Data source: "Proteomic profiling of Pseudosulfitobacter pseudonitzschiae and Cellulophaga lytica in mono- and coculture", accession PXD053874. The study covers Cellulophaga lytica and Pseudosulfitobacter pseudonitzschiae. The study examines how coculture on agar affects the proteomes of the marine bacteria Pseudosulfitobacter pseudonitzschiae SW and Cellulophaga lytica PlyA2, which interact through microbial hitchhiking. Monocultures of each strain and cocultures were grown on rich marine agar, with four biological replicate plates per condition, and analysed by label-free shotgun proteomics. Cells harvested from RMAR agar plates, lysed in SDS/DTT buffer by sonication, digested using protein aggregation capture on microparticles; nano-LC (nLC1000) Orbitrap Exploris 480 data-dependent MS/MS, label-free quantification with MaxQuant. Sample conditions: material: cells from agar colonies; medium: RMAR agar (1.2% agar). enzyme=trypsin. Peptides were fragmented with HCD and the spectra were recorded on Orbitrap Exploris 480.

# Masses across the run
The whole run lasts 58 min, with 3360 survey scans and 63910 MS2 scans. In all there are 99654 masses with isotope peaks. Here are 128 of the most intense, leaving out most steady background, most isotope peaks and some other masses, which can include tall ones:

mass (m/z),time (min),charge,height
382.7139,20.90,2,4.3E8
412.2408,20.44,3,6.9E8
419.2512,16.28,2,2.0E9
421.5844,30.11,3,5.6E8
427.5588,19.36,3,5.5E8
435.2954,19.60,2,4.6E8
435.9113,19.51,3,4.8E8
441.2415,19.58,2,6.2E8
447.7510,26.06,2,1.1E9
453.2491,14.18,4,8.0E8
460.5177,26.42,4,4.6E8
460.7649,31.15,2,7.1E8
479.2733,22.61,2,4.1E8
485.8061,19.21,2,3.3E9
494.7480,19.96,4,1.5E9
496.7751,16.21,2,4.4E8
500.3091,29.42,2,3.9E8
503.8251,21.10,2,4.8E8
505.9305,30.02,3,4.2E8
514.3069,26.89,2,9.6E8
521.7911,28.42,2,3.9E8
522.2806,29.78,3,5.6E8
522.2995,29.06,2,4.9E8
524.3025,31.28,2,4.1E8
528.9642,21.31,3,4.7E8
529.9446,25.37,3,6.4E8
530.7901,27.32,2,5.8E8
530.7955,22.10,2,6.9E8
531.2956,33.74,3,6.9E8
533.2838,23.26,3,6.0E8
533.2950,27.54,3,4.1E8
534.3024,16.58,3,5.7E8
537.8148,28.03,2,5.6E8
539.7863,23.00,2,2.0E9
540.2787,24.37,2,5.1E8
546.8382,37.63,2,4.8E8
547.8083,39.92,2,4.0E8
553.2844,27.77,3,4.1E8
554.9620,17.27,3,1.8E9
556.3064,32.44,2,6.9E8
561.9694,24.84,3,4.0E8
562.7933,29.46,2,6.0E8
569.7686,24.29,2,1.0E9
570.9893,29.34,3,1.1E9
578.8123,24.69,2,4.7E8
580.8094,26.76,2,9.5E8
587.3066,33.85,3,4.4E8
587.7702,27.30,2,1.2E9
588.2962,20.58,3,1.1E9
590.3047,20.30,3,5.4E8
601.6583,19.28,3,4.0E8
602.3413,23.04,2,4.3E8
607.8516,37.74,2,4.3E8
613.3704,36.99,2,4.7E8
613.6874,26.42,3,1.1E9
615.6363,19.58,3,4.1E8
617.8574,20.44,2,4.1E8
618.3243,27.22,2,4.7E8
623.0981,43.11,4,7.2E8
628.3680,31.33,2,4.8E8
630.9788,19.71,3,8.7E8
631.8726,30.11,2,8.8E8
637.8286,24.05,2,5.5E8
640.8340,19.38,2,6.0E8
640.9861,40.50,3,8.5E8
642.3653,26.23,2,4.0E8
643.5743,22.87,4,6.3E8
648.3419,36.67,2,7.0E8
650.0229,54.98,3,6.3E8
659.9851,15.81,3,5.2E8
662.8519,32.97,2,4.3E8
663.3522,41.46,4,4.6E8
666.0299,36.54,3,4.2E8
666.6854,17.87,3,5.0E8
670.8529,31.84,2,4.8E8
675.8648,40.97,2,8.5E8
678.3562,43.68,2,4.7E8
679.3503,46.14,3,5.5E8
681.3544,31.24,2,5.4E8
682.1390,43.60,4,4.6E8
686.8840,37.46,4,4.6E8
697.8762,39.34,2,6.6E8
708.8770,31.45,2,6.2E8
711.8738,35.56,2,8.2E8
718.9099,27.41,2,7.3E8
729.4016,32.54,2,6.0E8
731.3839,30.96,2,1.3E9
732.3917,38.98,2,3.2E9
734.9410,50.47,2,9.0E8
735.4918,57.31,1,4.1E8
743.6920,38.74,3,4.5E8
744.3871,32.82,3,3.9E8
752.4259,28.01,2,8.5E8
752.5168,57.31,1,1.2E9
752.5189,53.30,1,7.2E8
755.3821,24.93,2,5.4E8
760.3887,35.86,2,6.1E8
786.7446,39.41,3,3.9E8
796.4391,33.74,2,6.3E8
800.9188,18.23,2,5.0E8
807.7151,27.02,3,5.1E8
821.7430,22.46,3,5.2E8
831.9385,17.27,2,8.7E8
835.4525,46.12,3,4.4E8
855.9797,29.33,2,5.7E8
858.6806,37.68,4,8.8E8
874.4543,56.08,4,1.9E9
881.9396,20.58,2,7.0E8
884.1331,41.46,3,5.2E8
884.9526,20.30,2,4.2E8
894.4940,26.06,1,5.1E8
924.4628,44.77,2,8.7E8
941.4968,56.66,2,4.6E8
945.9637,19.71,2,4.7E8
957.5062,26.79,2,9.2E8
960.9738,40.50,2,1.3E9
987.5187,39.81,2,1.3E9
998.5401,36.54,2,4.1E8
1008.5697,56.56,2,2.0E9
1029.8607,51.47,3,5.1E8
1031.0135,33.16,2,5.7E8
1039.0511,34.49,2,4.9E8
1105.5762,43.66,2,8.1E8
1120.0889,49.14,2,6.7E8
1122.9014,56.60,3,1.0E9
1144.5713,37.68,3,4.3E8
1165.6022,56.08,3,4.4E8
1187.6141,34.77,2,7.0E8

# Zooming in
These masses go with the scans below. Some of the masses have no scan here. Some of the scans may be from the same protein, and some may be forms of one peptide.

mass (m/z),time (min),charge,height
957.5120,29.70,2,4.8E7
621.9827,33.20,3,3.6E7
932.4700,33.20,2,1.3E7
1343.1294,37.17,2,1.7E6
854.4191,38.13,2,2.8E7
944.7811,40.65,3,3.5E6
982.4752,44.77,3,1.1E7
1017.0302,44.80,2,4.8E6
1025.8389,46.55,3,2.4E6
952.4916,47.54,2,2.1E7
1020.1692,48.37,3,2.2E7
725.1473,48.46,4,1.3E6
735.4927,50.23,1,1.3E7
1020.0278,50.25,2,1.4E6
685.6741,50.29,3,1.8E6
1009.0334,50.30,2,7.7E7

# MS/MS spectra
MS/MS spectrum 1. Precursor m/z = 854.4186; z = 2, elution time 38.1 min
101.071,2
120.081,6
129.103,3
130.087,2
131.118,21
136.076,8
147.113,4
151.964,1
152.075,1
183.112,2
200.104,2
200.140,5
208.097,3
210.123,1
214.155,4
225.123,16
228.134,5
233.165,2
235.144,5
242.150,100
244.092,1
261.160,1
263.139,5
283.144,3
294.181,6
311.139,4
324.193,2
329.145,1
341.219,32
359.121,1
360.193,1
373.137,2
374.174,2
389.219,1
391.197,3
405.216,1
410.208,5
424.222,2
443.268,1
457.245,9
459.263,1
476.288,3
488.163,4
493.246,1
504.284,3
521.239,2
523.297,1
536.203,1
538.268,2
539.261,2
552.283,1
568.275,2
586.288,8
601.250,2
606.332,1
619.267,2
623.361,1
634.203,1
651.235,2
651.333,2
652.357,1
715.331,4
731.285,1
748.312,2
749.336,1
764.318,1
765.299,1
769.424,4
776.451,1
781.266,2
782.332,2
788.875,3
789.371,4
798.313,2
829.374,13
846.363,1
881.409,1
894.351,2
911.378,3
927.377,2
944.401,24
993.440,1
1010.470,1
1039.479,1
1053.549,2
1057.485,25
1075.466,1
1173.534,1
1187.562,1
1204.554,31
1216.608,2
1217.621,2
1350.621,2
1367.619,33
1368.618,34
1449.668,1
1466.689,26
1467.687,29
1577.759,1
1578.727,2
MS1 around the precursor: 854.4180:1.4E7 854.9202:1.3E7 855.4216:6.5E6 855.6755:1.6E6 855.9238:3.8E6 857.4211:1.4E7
Shortlist: {"IQVYFIDNEEYFK": "99%"}
Fragment matches:
- 101.07: immonium Q
- 120.08: immonium F
- 129.10: y1-H2O+
- 130.09: y1-NH3+
- 136.08: immonium Y
- 147.11: y1+
- 200.14: internal QV-CO
- 214.16: a2+
- 225.12: b2-NH3+
- 228.13: internal QV
- 233.17: internal FI-CO
- 235.14: internal VY-CO
- 242.15: b2+
- 244.09: internal NE
- 261.16: internal FI
- 263.14: internal VY
- 283.14: internal YF-CO
- 294.18: y2+
- 311.14: internal YF
- 324.19: b3-NH3+
- 341.22: b3+
- 359.12: internal DNE
- 373.14: internal NEE
- 391.20: internal QVY
- 410.21: internal VYF
- 424.22: internal YFI
- 457.25: y3+
- 476.29: a4+
- 488.16: internal DNEE
- 504.28: b4+
- 536.20: internal NEEY
- 538.27: internal QVYF
- 568.28: y4-H2O+
- 586.29: y4+
- 715.33: y5+
- 788.88: y12-H2O++
- 789.37: y12-H2O++ isotope
- 829.37: y6+
- 927.38: y7-NH3+
- 944.40: y7+
- 1039.48: y8-H2O+
- 1057.49: y8+
- 1204.55: y9+
- 1367.62: y10+
- 1368.62: y10+ isotope
- 1449.67: y11-NH3+
- 1466.69: y11+
- 1467.69: y11+ isotope

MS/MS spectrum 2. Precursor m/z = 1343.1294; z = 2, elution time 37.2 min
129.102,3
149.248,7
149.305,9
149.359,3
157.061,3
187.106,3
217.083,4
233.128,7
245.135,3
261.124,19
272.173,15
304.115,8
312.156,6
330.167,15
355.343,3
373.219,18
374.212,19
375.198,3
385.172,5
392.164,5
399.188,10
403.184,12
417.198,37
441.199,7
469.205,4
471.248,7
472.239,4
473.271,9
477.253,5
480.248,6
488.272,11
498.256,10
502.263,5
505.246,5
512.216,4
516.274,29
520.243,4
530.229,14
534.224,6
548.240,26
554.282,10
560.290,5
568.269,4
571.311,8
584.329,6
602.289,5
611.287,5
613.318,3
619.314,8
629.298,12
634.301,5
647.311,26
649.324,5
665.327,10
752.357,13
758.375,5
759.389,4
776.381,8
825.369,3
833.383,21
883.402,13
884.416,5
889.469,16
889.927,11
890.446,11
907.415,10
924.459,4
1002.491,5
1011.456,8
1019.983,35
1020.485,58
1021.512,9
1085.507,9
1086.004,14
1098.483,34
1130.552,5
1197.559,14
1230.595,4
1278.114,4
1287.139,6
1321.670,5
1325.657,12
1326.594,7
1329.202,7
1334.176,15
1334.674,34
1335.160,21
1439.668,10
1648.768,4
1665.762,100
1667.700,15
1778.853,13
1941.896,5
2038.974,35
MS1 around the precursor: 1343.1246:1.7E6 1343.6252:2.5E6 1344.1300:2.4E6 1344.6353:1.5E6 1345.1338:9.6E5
Shortlist: {"VSSELMPYLPENQVSQMSYETPR": "99%"}
Fragment matches:
- 187.11: b2+
- 217.08: internal SE
- 233.13: internal PY-CO
- 245.14: internal LM
- 261.12: internal PY
- 272.17: y2+
- 304.12: internal SSE
- 312.16: internal SEL-H2O
- 330.17: internal SEL
- 373.22: y3+
- 385.17: b4-H2O+
- 392.16: internal MPY
- 403.18: b4+
- 417.20: internal SSEL
- 469.21: internal PENQ
- 488.27: a5+
- 498.26: b5-H2O+
- 502.26: y4+
- 505.25: internal LMPY
- 516.27: b5+
- 619.31: a6+
- 629.30: b6-H2O+
- 647.31: b6+
- 665.33: y5+
- 752.36: y6+
- 833.38: y14++
- 883.40: y7+
- 889.93: y15++
- 907.42: b8+
- 1002.49: b9-H2O+
- 1011.46: y8+
- 1019.98: y17++
- 1020.49: y17++ isotope
- 1085.51: y18++
- 1086.00: y18++ isotope
- 1098.48: y9+
- 1197.56: y10+
- 1439.67: y12+
- 1665.76: y14+
- 1778.85: y15+
- 1941.90: y16+
- 2038.97: y17+

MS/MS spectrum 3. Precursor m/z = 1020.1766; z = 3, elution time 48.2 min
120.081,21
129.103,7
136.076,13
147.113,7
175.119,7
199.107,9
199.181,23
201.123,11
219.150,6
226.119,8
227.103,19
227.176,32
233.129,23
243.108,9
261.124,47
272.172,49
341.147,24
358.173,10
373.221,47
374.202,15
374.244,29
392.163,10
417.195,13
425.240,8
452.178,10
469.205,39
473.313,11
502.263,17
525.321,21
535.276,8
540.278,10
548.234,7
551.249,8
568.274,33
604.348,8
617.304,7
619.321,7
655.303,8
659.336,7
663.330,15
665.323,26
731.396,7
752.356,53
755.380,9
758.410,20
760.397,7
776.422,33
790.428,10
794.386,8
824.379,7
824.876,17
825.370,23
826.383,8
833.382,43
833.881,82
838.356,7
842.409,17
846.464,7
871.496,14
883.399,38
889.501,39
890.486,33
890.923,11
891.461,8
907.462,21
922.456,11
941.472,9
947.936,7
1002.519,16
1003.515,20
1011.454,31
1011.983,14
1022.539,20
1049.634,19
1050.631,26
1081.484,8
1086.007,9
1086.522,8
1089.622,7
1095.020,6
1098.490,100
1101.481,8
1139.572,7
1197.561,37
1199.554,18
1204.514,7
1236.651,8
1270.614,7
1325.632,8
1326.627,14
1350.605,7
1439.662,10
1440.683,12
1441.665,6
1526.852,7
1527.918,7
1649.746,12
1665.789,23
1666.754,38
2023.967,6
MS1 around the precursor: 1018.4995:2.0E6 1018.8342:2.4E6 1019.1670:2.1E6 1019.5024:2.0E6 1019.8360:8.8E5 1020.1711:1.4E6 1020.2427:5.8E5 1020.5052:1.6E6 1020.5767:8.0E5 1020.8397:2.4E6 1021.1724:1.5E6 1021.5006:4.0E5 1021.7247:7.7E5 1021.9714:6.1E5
Relative to scan 2, the neutral mass is about 373.26 Da heavier. The peaks in common include that scan's y5+, y6+, y7+, y8+, y9+, y10+, y12+ and y14++.
Shortlist: {"ILFVSSELMPYLPENQVSQMSYETPR": "90%"}
Fragment matches:
- 120.08: immonium F
- 136.08: immonium Y
- 175.12: y1+
- 199.11: internal TP
- 199.18: a2+
- 227.10: internal PE
- 227.18: b2+
- 233.13: internal PY-CO
- 243.11: internal NQ
- 261.12: internal PY
- 272.17: y2+
- 341.15: internal PEN
- 373.22: y3+
- 374.24: b3+
- 392.16: internal MPY
- 469.21: internal PENQ
- 473.31: b4+
- 502.26: y4+
- 568.27: internal PENQV
- 655.30: internal PENQVS
- 665.32: y5+
- 752.36: y6+
- 758.41: b7-H2O+
- 776.42: b7+
- 824.38: y14-H2O++
- 824.88: y14-NH3++
- 833.38: y14++
- 833.88: y14++ isotope
- 871.50: b8-H2O+
- 883.40: y7+
- 889.50: b8+
- 1011.45: y8+
- 1098.49: y9+
- 1197.56: y10+
- 1439.66: y12+

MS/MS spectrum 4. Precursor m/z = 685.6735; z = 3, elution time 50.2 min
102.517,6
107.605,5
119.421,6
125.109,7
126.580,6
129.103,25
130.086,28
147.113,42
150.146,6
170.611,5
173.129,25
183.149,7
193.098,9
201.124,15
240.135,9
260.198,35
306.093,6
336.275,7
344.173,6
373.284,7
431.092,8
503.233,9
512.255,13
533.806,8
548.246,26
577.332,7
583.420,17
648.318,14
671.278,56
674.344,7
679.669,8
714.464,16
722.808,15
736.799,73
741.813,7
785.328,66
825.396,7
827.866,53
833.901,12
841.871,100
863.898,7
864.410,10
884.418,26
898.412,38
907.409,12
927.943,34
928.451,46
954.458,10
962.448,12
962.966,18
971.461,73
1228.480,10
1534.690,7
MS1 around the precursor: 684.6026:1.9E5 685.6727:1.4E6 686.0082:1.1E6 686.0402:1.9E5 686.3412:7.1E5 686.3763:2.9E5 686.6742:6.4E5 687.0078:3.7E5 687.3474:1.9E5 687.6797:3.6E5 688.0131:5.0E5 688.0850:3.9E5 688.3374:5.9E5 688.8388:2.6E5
Shortlist: {"LSGMNLVINDMDMPLIIK plus a calcium ion in place of two protons (+37.947 Da), site not determined": "90%"}
Fragment matches:
- 129.10: y1-H2O+
- 130.09: y1-NH3+
- 147.11: y1+
- 173.13: a2+
- 201.12: b2+
- 240.14: b3-H2O+
- 260.20: y2+
- 373.28: y3+
- 503.23: b5+
- 548.25: y9-H2O++
- 583.42: y5+
- 679.67: precursor-H2O+++
- 714.46: y6+
- 825.40: y14-NH3++
- 833.90: y14++
- 927.94: y16++
- 928.45: y16++ isotope
- 962.45: y17-H2O++
- 962.97: y17-NH3++
- 971.46: y17++

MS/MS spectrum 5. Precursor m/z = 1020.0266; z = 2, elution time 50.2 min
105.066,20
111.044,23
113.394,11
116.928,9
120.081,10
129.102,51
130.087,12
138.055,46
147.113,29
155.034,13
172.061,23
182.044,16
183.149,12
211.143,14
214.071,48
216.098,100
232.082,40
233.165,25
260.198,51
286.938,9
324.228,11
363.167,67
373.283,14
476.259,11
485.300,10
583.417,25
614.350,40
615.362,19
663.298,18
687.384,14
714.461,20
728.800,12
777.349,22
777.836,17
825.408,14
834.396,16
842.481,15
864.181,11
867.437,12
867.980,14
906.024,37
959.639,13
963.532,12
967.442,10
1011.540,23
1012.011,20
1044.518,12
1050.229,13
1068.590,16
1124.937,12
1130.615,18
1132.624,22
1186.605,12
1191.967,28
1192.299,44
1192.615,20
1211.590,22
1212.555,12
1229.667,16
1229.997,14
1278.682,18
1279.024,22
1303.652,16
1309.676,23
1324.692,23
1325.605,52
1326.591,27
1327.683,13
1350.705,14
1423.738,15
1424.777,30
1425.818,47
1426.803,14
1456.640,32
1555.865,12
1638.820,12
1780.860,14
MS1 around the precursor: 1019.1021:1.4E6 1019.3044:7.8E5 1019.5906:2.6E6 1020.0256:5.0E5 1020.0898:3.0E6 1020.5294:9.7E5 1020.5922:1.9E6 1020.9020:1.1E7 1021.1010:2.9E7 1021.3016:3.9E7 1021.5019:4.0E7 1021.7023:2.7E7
Shortlist: {"LSGMNLVINDMDMPLIIK + a sodium ion in place of a proton (+21.982 Da) (site open)": "40%"}
Fragment matches:
- 129.10: y1-H2O+
- 130.09: y1-NH3+
- 147.11: y1+
- 260.20: y2+
- 373.28: y3+
- 583.42: y5+
- 714.46: y6+
- 1211.59: y10+
- 1324.69: y11+
- 1325.61: b12+
- 1423.74: y12+
- 1456.64: b13+

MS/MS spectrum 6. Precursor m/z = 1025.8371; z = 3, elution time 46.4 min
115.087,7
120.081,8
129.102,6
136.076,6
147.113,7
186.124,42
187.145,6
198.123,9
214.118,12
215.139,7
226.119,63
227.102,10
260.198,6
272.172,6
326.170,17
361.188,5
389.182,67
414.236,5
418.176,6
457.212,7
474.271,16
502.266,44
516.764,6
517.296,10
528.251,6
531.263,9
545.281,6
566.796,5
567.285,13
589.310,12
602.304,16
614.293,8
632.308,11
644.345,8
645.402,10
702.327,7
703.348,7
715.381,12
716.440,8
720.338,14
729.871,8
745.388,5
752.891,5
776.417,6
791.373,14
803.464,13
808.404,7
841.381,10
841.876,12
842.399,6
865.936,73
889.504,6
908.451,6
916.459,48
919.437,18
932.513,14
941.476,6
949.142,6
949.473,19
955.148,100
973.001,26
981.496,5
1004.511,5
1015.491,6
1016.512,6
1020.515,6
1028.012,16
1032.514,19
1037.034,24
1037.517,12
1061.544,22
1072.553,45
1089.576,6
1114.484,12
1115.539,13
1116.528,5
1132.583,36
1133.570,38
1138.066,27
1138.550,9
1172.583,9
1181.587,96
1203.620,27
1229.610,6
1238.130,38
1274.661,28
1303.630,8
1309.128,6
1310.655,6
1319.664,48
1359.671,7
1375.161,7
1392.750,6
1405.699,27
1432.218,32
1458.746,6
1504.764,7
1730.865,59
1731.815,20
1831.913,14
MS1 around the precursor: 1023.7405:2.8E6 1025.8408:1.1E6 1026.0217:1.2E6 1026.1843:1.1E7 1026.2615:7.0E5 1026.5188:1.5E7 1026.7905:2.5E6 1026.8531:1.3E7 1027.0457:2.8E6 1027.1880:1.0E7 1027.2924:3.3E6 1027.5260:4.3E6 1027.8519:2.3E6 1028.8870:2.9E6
Shortlist: no peptide assigned

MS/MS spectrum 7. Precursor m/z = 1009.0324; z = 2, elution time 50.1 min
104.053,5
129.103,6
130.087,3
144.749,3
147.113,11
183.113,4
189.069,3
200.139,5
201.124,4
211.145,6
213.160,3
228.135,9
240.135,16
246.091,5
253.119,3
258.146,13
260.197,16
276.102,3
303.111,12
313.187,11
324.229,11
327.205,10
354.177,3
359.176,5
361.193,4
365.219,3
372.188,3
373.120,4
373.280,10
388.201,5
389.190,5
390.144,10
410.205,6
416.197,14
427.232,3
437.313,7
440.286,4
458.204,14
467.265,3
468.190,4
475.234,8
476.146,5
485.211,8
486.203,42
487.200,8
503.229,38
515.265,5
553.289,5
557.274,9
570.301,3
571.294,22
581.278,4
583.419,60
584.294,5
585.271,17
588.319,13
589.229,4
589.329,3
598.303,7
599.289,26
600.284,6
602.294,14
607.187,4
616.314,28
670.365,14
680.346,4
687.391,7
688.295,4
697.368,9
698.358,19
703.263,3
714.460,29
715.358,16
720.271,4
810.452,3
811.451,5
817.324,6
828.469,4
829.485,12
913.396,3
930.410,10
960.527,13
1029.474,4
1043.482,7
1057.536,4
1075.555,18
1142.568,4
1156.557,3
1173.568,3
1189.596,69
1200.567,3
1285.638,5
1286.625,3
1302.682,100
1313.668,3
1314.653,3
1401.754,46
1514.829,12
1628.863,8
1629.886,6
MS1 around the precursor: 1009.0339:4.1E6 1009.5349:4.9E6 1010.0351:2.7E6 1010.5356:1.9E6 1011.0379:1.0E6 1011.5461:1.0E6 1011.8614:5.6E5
Compared with scan 4, this peptide measures about 37.95 Da lighter. The peaks in common include scan 4's b2+, b5+, y1+, y2+, y3+, y5+ and y6+.
Shortlist: {"LSGMNLVINDMDMPLIIK": "99%"}
Fragment matches:
- 104.05: immonium M
- 129.10: y1-H2O+
- 130.09: y1-NH3+
- 147.11: y1+
- 183.11: b2-H2O+
- 189.07: internal GM
- 200.14: internal NL-CO
- 201.12: b2+
- 211.15: internal PL
- 213.16: internal LV
- 228.14: internal NL
- 240.14: b3-H2O+
- 246.09: internal MN
- 258.15: b3+
- 260.20: y2+
- 276.10: internal SGM
- 303.11: internal GMN
- 324.23: internal PLI
- 327.21: internal NLV
- 359.18: internal MNL
- 361.19: a4+
- 373.28: y3+
- 389.19: b4+
- 390.14: internal SGMN
- 416.20: internal GMNL
- 437.31: internal PLII
- 440.29: internal NLVI
- 475.23: a5+
- 476.15: internal NDMD
- 486.20: b5-NH3+
- 503.23: b5+
- 583.42: y5+
- 588.32: a6+
- 598.30: b6-H2O+
- 599.29: b6-NH3+
- 616.31: b6+
- 697.37: b7-H2O+
- 698.36: b7-NH3+
- 714.46: y6+
- 810.45: b8-H2O+
- 828.47: b8+
- 829.49: y7+
- 960.53: y8+
- 1057.54: b10+
- 1075.56: y9+
- 1189.60: y10+
- 1302.68: y11+
- 1401.75: y12+
- 1514.83: y13+
- 1628.86: y14+

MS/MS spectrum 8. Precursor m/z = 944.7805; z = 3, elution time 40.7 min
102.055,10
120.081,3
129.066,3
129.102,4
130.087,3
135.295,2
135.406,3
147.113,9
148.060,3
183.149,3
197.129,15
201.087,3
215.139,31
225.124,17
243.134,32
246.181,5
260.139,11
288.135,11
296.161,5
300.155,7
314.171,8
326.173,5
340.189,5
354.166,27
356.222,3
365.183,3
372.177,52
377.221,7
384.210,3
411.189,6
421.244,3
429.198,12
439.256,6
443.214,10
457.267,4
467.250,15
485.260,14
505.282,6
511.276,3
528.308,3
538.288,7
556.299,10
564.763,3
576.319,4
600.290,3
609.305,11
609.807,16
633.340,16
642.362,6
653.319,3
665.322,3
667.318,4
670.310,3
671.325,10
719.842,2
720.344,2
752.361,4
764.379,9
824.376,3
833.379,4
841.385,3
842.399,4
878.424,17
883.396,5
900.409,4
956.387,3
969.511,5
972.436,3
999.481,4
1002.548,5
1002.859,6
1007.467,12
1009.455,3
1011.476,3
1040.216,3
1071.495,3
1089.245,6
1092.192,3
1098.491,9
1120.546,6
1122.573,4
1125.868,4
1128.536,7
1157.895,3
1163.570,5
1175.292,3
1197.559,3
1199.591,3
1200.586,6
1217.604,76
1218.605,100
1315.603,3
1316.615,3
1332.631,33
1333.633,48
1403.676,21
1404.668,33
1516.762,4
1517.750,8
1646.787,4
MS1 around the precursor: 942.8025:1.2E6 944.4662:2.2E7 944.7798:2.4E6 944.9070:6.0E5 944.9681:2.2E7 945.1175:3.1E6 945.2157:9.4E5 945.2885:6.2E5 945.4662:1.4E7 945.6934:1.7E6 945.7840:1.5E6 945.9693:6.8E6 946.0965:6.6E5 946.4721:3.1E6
Compared with scan 2, this peptide measures about 147.08 Da heavier. Recurring here: that scan's y5+, y6+, y7+, y8+, y9+, y10+ and y14++.
Shortlist: {"FVSSELMPYLPENQVSQMSYETPR": "65%"}
Fragment matches:
- 102.06: immonium E
- 120.08: immonium F
- 665.32: y5+
- 720.34: y12++
- 752.36: y6+
- 824.38: y14-H2O++
- 833.38: y14++
- 883.40: y7+
- 1011.48: y8+
- 1098.49: y9+
- 1197.56: y10+

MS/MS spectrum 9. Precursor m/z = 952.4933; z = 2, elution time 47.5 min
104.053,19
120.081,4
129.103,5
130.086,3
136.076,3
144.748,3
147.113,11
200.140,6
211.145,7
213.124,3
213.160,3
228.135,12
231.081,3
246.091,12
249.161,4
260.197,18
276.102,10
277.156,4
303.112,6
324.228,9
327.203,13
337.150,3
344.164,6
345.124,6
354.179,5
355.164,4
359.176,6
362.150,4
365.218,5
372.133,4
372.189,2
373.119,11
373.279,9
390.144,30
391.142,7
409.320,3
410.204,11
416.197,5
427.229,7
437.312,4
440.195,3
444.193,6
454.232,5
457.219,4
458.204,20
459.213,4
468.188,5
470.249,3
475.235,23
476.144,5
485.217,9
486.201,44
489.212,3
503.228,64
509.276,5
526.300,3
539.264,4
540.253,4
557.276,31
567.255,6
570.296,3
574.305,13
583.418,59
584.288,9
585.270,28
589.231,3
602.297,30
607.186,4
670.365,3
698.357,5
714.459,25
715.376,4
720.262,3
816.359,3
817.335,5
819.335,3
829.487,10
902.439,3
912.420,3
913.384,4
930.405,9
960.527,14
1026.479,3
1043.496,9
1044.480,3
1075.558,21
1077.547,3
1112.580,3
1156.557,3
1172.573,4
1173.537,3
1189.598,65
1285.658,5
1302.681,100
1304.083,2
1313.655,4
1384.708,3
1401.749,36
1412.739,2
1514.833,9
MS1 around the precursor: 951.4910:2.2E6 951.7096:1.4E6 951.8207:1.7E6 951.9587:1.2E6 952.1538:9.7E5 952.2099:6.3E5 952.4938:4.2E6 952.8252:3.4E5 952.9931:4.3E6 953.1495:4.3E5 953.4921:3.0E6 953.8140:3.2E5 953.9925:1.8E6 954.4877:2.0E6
Against scan 7, the neutral mass is about 113.08 Da lighter. Shared peaks include that scan's y6+, y7+, y8+, y9+, y10+, y11+, y12+ and y13+. Moved by the same mass: that scan's b5+ to 390.14 (b4+ here), b6+ to 503.23 (b5+ here), b8+ to 715.38 (b7+ here).
Shortlist: {"SGMNLVINDMDMPLIIK": "99%"}
Fragment matches:
- 104.05: immonium M
- 129.10: y1-H2O+
- 130.09: y1-NH3+
- 147.11: y1+
- 200.14: internal NL-CO
- 211.15: internal PL
- 213.16: internal LV
- 228.14: internal NL
- 246.09: internal MN
- 260.20: y2+
- 276.10: b3+
- 303.11: internal GMN
- 324.23: internal PLI
- 327.20: internal NLV
- 359.18: internal MNL
- 362.15: a4+
- 372.13: b4-H2O+
- 373.12: b4-NH3+
- 373.28: y3+
- 390.14: b4+
- 416.20: internal GMNL
- 437.31: internal PLII
- 475.24: a5+
- 476.14: internal NDMD
- 485.22: b5-H2O+
- 486.20: b5-NH3+
- 503.23: b5+
- 574.31: a6+
- 583.42: y5+
- 584.29: b6-H2O+
- 585.27: b6-NH3+
- 602.30: b6+
- 698.36: b7-NH3+
- 714.46: y6+
- 715.38: b7+
- 829.49: y7+
- 960.53: y8+
- 1075.56: y9+
- 1172.57: y10-NH3+
- 1189.60: y10+
- 1285.66: y11-NH3+
- 1302.68: y11+
- 1401.75: y12+
- 1514.83: y13+

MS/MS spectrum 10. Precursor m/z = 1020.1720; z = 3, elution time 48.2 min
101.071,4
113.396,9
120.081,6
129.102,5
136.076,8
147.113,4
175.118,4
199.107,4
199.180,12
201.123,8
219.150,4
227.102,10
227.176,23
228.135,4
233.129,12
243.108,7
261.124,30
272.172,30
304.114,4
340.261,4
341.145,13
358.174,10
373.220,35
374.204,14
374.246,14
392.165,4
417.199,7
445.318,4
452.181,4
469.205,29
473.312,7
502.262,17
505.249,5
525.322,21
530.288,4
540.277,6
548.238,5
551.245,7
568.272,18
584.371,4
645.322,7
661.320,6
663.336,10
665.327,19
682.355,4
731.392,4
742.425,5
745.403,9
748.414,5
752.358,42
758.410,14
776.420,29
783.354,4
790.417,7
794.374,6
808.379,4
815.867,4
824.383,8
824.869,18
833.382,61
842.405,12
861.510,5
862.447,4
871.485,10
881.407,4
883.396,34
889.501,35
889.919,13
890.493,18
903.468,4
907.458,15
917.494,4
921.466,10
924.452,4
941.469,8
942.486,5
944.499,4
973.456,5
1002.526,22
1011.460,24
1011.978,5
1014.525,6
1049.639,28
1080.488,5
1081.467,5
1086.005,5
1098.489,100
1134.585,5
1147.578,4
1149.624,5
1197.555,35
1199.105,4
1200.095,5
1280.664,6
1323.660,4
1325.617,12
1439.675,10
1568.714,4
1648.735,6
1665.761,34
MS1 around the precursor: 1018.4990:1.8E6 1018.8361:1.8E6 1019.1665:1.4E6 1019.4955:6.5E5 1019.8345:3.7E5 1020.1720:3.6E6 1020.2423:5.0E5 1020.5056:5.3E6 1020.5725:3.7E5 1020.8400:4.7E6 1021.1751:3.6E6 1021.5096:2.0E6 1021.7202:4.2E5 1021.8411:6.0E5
Same precursor as scan 3 and at about the same time. Recurring here: scan 3's y5+, y6+, y7+, y8+, y9+, y10+, y12+ and y14++.
Shortlist: {"ILFVSSELMPYLPENQVSQMSYETPR": "99%"}
Fragment matches:
- 101.07: immonium Q
- 120.08: immonium F
- 136.08: immonium Y
- 175.12: y1+
- 199.11: internal TP
- 199.18: a2+
- 227.10: internal PE
- 227.18: b2+
- 228.14: internal QV
- 233.13: internal PY-CO
- 243.11: internal NQ
- 261.12: internal PY
- 272.17: y2+
- 304.11: internal SSE
- 341.15: internal PEN
- 373.22: y3+
- 374.25: b3+
- 392.17: internal MPY
- 417.20: internal SSEL
- 445.32: a4+
- 469.21: internal PENQ
- 473.31: b4+
- 502.26: y4+
- 505.25: internal LMPY
- 568.27: internal PENQV
- 665.33: y5+
- 752.36: y6+
- 758.41: b7-H2O+
- 776.42: b7+
- 824.38: y14-H2O++
- 824.87: y14-NH3++
- 833.38: y14++
- 861.51: a8+
- 871.49: b8-H2O+
- 881.41: y15-NH3++
- 883.40: y7+
- 889.50: b8+
- 889.92: y15++
- 1002.53: b9-H2O+
- 1011.46: y8+
- 1080.49: y9-H2O+
- 1081.47: y9-NH3+
- 1098.49: y9+
- 1197.56: y10+
- 1280.66: b11+
- 1325.62: y11+
- 1439.68: y12+
- 1568.71: y13+
- 1648.74: y14-NH3+
- 1665.76: y14+

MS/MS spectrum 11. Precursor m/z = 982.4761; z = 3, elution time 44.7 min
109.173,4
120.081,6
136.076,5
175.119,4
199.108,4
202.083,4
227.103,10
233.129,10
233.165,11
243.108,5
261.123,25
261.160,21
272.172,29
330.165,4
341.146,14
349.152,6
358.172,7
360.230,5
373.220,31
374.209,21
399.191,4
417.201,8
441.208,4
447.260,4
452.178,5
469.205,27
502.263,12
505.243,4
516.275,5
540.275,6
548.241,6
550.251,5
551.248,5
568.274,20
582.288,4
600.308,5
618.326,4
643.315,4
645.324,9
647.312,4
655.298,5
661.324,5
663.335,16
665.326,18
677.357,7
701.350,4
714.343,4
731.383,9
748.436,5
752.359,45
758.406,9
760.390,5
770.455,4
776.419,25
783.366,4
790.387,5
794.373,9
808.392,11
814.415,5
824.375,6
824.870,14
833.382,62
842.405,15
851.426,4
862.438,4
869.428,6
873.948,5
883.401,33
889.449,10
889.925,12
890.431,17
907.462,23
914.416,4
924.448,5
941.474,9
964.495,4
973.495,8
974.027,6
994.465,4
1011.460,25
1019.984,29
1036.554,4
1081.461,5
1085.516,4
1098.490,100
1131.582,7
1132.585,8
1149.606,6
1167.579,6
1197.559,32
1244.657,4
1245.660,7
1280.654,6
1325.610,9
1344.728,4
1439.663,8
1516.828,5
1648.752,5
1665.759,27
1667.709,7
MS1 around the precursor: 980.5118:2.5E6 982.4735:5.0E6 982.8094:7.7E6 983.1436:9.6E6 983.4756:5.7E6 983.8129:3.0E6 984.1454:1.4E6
Relative to scan 10, the neutral mass is about 113.09 Da lighter. The peaks in common include that scan's y8+, y9+, y10+, y11+, y12+, y14+, y14++ and y15++. Moved by the same mass: that scan's b3+ to 261.16 (b2+ here), b4+ to 360.23 (b3+ here), b7+ to 663.34 (b6+ here), b8+ to 776.42 (b7+ here), b11+ to 1167.58 (b10+ here).
Shortlist: {"LFVSSELMPYLPENQVSQMSYETPR": "99%"}
Fragment matches:
- 120.08: immonium F
- 136.08: immonium Y
- 175.12: y1+
- 199.11: internal TP
- 227.10: internal PE
- 233.13: internal PY-CO
- 233.17: a2+
- 243.11: internal NQ
- 261.12: internal PY
- 261.16: b2+
- 272.17: y2+
- 330.17: internal SEL
- 341.15: internal PEN
- 360.23: b3+
- 373.22: y3+
- 374.21: internal PYL
- 417.20: internal SSEL
- 447.26: b4+
- 469.21: internal PENQ
- 502.26: y4+
- 568.27: internal PENQV
- 600.31: internal PYLPE
- 645.32: b6-H2O+
- 647.31: y5-H2O+
- 663.34: b6+
- 665.33: y5+
- 714.34: internal PYLPEN
- 752.36: y6+
- 758.41: b7-H2O+
- 776.42: b7+
- 824.38: y14-H2O++
- 824.87: y14-NH3++
- 833.38: y14++
- 883.40: y7+
- 889.45: b8-H2O+
- 889.93: y15++
- 890.43: y15++ isotope
- 907.46: b8+
- 1011.46: y8+
- 1019.98: y17++
- 1081.46: y9-NH3+
- 1098.49: y9+
- 1167.58: b10+
- 1197.56: y10+
- 1280.65: b11+
- 1325.61: y11+
- 1439.66: y12+
- 1665.76: y14+

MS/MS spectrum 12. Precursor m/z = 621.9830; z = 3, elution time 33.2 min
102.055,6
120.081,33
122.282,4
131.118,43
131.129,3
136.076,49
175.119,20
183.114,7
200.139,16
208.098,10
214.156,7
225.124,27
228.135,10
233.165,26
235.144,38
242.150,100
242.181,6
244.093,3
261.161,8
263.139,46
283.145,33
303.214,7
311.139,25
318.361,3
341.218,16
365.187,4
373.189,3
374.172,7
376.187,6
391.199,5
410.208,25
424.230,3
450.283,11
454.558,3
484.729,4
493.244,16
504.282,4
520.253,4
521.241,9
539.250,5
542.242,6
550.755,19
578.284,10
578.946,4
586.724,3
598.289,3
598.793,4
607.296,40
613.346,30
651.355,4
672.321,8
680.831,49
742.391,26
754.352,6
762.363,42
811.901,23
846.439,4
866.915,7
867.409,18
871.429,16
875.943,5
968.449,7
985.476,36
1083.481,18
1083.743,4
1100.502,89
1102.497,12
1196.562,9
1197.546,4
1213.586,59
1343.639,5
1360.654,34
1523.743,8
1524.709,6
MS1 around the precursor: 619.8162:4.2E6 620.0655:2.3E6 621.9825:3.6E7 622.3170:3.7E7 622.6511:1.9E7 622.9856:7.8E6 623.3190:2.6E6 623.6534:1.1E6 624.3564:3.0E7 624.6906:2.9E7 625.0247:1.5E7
Relative to scan 1, the neutral mass is about 156.10 Da heavier. Shared peaks include that scan's b2+, b3+ and b4+. Shifted by that mass: scan 1's y1+ to 303.21 (y2+ here), y2+ to 450.28 (y3+ here), y3+ to 613.35 (y4+ here), y4+ to 742.39 (y5+ here), y5+ to 871.43 (y6+ here).
Shortlist: {"IQVYFIDNEEYFKR": "99%"}
Fragment matches:
- 102.06: immonium E
- 120.08: immonium F
- 136.08: immonium Y
- 175.12: y1+
- 200.14: internal QV-CO
- 214.16: a2+
- 225.12: b2-NH3+
- 228.14: internal QV
- 233.17: internal FI-CO
- 235.14: internal VY-CO
- 242.15: b2+
- 244.09: internal NE
- 261.16: internal FI
- 263.14: internal VY
- 283.15: internal YF-CO
- 303.21: y2+
- 311.14: internal YF
- 341.22: b3+
- 376.19: internal FID
- 391.20: internal QVY
- 410.21: internal VYF
- 450.28: y3+
- 484.73: y7-NH3++
- 493.24: y7++
- 504.28: b4+
- 539.25: internal YFID
- 542.24: y8-NH3++
- 550.76: y8++
- 598.29: y9-H2O++
- 598.79: y9-H2O++ isotope
- 607.30: y9++
- 613.35: y4+
- 651.36: b5+
- 672.32: y10-NH3++
- 680.83: y10++
- 742.39: y5+
- 762.36: y11++
- 811.90: y12++
- 866.92: y13-H2O++
- 867.41: y13-NH3++
- 871.43: y6+
- 968.45: y7-NH3+
- 985.48: y7+
- 1083.48: y8-NH3+
- 1100.50: y8+
- 1196.56: y9-NH3+
- 1213.59: y9+
- 1343.64: y10-NH3+
- 1360.65: y10+

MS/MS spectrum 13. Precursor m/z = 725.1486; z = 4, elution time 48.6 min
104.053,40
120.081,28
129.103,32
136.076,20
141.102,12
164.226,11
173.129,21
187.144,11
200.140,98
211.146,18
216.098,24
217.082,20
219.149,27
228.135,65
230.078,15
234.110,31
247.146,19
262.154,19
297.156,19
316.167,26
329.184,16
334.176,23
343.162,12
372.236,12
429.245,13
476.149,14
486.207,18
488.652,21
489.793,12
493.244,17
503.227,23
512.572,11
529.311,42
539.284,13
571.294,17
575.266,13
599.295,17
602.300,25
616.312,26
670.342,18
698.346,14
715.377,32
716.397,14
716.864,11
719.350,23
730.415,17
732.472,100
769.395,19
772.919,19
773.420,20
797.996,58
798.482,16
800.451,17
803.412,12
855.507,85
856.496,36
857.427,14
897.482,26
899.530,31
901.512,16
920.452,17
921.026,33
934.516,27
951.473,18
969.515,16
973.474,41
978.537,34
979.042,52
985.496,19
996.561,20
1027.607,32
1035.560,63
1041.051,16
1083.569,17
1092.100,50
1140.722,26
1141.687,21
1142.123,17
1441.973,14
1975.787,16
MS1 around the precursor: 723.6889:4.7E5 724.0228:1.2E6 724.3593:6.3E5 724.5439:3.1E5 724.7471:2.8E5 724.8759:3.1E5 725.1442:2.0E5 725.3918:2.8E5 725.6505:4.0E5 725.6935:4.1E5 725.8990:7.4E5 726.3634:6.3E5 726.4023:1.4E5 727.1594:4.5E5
Against scan 7, this peptide measures about 880.52 Da heavier. Shared peaks include scan 7's b5+ and b6+. Moved by the same mass: that scan's y1+ to 1027.61 (y9+ here), y2+ to 1140.72 (y10+ here).
Shortlist: {"LSGMNLVINDMDMPLIIKVASIPKER": "99%"}
Fragment matches:
- 104.05: immonium M
- 173.13: a2+
- 200.14: internal NL-CO
- 211.15: internal PL
- 228.14: internal NL
- 230.08: internal ND
- 343.16: internal IND
- 476.15: internal NDMD
- 486.21: b5-NH3+
- 488.65: y13+++
- 503.23: b5+
- 529.31: y4+
- 599.30: b6-NH3+
- 616.31: b6+
- 698.35: b7-NH3+
- 715.38: b7+
- 732.47: y13++
- 798.00: y14++
- 800.45: y7+
- 855.51: y15++
- 899.53: y8+
- 921.03: y16++
- 969.52: y17-H2O++
- 978.54: y17++
- 979.04: y17++ isotope
- 1027.61: y9+
- 1035.56: y18++
- 1041.05: b19-NH3++
- 1083.57: y19-NH3++
- 1092.10: y19++
- 1140.72: y10+

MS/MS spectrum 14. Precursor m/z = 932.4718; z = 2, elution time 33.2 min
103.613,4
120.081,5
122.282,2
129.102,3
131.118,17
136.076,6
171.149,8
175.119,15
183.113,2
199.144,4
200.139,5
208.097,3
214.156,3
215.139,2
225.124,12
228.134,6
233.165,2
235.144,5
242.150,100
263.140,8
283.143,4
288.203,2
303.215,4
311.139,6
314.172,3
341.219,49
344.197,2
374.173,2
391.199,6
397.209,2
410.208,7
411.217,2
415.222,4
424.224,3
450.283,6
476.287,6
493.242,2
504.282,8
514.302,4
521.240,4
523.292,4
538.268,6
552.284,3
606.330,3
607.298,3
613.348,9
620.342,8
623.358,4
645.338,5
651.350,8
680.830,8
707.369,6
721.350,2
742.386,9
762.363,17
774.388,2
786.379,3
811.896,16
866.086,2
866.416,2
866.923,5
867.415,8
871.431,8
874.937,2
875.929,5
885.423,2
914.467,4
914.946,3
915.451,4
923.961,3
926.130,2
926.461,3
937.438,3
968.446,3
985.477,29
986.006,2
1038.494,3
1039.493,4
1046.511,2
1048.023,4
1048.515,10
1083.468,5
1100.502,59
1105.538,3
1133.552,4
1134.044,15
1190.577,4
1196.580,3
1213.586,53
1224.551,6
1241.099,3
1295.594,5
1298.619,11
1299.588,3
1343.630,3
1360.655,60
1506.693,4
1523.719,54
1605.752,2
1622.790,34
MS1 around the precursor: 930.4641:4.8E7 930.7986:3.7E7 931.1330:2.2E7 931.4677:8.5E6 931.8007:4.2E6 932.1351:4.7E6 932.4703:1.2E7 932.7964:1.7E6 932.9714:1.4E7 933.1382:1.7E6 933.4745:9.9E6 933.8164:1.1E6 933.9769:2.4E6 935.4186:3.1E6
Same neutral mass as scan 12, at another charge and at about the same time. Shared peaks include that scan's y7++, y8+, y9+, y9++, y10+, y10++, y11++ and y12++.
Shortlist: {"IQVYFIDNEEYFKR": "99%"}
Fragment matches:
- 120.08: immonium F
- 136.08: immonium Y
- 175.12: y1+
- 200.14: internal QV-CO
- 214.16: a2+
- 225.12: b2-NH3+
- 228.13: internal QV
- 235.14: internal VY-CO
- 242.15: b2+
- 263.14: internal VY
- 283.14: internal YF-CO
- 303.22: y2+
- 311.14: internal YF
- 341.22: b3+
- 391.20: internal QVY
- 410.21: internal VYF
- 424.22: internal YFI
- 450.28: y3+
- 476.29: a4+
- 493.24: y7++
- 504.28: b4+
- 523.29: internal VYFI
- 538.27: internal QVYF
- 607.30: y9++
- 613.35: y4+
- 623.36: a5+
- 651.35: b5+
- 680.83: y10++
- 742.39: y5+
- 762.36: y11++
- 811.90: y12++
- 866.92: y13-H2O++
- 867.42: y13-NH3++
- 871.43: y6+
- 875.93: y13++
- 923.96: precursor-NH3++
- 968.45: y7-NH3+
- 985.48: y7+
- 1083.47: y8-NH3+
- 1100.50: y8+
- 1213.59: y9+
- 1343.63: y10-NH3+
- 1360.66: y10+
- 1506.69: y11-NH3+
- 1523.72: y11+
- 1605.75: y12-NH3+
- 1622.79: y12+

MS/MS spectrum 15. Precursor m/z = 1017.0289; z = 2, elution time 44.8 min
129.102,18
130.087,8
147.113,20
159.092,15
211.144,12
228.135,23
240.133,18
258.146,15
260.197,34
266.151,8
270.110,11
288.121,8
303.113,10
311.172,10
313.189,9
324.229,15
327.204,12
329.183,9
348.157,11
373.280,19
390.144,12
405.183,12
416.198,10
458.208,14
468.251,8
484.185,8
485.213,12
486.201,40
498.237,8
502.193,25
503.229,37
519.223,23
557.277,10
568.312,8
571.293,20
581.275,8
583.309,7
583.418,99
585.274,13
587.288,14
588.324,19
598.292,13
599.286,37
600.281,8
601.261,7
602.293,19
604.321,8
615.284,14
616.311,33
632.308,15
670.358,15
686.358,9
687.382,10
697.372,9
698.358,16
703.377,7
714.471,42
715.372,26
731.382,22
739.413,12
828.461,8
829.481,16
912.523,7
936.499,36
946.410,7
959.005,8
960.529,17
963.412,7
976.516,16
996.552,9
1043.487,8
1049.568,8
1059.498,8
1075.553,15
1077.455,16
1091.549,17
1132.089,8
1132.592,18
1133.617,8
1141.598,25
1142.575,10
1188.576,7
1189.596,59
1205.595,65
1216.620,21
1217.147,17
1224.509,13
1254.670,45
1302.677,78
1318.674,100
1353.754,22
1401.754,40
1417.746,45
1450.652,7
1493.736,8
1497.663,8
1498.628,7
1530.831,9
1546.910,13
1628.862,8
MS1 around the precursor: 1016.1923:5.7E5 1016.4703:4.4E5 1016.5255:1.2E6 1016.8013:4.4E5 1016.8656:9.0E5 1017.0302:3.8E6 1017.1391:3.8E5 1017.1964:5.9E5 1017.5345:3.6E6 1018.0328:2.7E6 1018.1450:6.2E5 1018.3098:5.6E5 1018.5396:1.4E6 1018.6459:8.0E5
Compared with scan 7, this peptide measures about 15.99 Da heavier. Recurring here: that scan's b6+, b8+, y1+, y2+, y3+, y5+, y6+ and y7+. Shifted by that mass: that scan's y8+ to 976.52, y9+ to 1091.55, y10+ to 1205.60, y11+ to 1318.67, y12+ to 1417.75.
Shortlist: {"LSGMNLVINDM[Oxidation]DMPLIIK": "98%"}
Fragment matches:
- 129.10: y1-H2O+
- 130.09: y1-NH3+
- 147.11: y1+
- 211.14: internal PL
- 228.14: internal NL
- 240.13: b3-H2O+
- 258.15: b3+
- 260.20: y2+
- 303.11: internal GMN
- 324.23: internal PLI
- 327.20: internal NLV
- 373.28: y3+
- 390.14: internal SGMN
- 416.20: internal GMNL
- 485.21: b5-H2O+
- 486.20: b5-NH3+
- 503.23: b5+
- 583.42: y5+
- 598.29: b6-H2O+
- 599.29: b6-NH3+
- 616.31: b6+
- 687.38: a7+
- 697.37: b7-H2O+
- 698.36: b7-NH3+
- 714.47: y6+
- 715.37: b7+
- 828.46: b8+
- 829.48: y7+
- 912.52: y8-CH4SO+
- 976.52: y8+
- 1091.55: y9+
- 1141.60: y10-CH4SO+
- 1188.58: y10-NH3+
- 1205.60: y10+
- 1254.67: y11-CH4SO+
- 1318.67: y11+
- 1353.75: y12-CH4SO+
- 1417.75: y12+
- 1450.65: b13+
- 1530.83: y13+

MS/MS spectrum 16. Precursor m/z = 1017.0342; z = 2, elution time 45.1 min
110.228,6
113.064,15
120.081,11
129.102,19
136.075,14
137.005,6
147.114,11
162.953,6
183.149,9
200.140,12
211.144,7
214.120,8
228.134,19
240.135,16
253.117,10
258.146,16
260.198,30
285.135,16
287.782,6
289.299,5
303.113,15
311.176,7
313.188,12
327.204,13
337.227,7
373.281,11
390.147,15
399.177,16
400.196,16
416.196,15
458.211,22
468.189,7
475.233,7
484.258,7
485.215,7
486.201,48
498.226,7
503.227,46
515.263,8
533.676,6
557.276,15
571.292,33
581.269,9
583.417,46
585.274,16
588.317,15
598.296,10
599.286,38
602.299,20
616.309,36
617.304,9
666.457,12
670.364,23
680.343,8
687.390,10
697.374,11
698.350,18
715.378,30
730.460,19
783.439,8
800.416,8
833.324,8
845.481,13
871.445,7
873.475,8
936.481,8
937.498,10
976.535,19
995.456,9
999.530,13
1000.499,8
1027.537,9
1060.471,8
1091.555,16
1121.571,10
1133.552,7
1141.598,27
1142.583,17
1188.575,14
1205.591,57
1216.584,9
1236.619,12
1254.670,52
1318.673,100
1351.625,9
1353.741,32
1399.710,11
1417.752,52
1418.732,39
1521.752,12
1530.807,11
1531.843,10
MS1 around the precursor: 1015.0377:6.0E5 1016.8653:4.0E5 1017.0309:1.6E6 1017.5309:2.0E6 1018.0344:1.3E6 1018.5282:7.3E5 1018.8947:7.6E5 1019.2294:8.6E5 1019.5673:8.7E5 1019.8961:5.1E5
The same precursor as scan 15 and at about the same time. A modification may sit on another residue here, which would move the fragments between the two sites. Shared peaks include scan 15's y3+, y5+, y8+, y9+, y10+, y11+, y12+ and y13+.
Shortlist: {"LSGMNLVINDMDM[Oxidation]PLIIK": "99%"}
Fragment matches:
- 129.10: y1-H2O+
- 147.11: y1+
- 183.15: internal PL-CO
- 200.14: internal NL-CO
- 211.14: internal PL
- 228.13: internal NL
- 240.14: b3-H2O+
- 258.15: b3+
- 260.20: y2+
- 303.11: internal GMN
- 327.20: internal NLV
- 373.28: y3+
- 390.15: internal SGMN
- 416.20: internal GMNL
- 475.23: a5+
- 485.22: b5-H2O+
- 486.20: b5-NH3+
- 503.23: b5+
- 583.42: y5+
- 588.32: a6+
- 598.30: b6-H2O+
- 599.29: b6-NH3+
- 616.31: b6+
- 666.46: y6-CH4SO+
- 687.39: a7+
- 697.37: b7-H2O+
- 698.35: b7-NH3+
- 715.38: b7+
- 730.46: y6+
- 845.48: y7+
- 976.54: y8+
- 1091.56: y9+
- 1141.60: y10-CH4SO+
- 1188.58: b11+
- 1205.59: y10+
- 1254.67: y11-CH4SO+
- 1318.67: y11+
- 1353.74: y12-CH4SO+
- 1399.71: y12-H2O+
- 1417.75: y12+
- 1530.81: y13+

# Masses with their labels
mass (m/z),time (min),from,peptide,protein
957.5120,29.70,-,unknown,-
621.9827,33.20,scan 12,IQVYFIDNEEYFKR,starch synthase (F0RES4)
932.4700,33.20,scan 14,IQVYFIDNEEYFKR,starch synthase (F0RES4)
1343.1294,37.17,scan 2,VSSELMPYLPENQVSQMSYETPR,starch synthase (F0RES4)
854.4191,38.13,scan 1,IQVYFIDNEEYFK,starch synthase (F0RES4)
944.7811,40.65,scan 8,FVSSELMPYLPENQVSQMSYETPR (uncertain),"starch synthase (F0RES4), if the peptide is right"
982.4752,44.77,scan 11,LFVSSELMPYLPENQVSQMSYETPR,starch synthase (F0RES4)
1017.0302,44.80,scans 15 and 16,LSGMNLVINDMDM[Oxidation]PLIIK,starch synthase (F0RES4)
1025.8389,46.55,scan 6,unknown,-
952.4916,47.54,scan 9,SGMNLVINDMDMPLIIK,starch synthase (F0RES4)
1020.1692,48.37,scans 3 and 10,ILFVSSELMPYLPENQVSQMSYETPR,starch synthase (F0RES4)
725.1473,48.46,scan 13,LSGMNLVINDMDMPLIIKVASIPKER,starch synthase (F0RES4)
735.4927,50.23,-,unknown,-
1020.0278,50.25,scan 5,"LSGMNLVINDMDMPLIIK plus a sodium ion in place of a proton (+21.982 Da), site not determined (only a guess)","starch synthase (F0RES4), if the peptide is right"
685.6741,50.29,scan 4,LSGMNLVINDMDMPLIIK with a calcium ion in place of two protons (+37.947 Da) (unlocalised),starch synthase (F0RES4)
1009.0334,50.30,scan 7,LSGMNLVINDMDMPLIIK,starch synthase (F0RES4)

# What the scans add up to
- Scans 1, 2, 3, 4, 7, 9, 10, 11, 12, 13, 14, 15 and 16: 8 peptides of starch synthase (Celly_1050, F0RES4). These scans cover residues 6-31 and 63-102 of its 269 residues. Scans 5 and 8 may belong here too.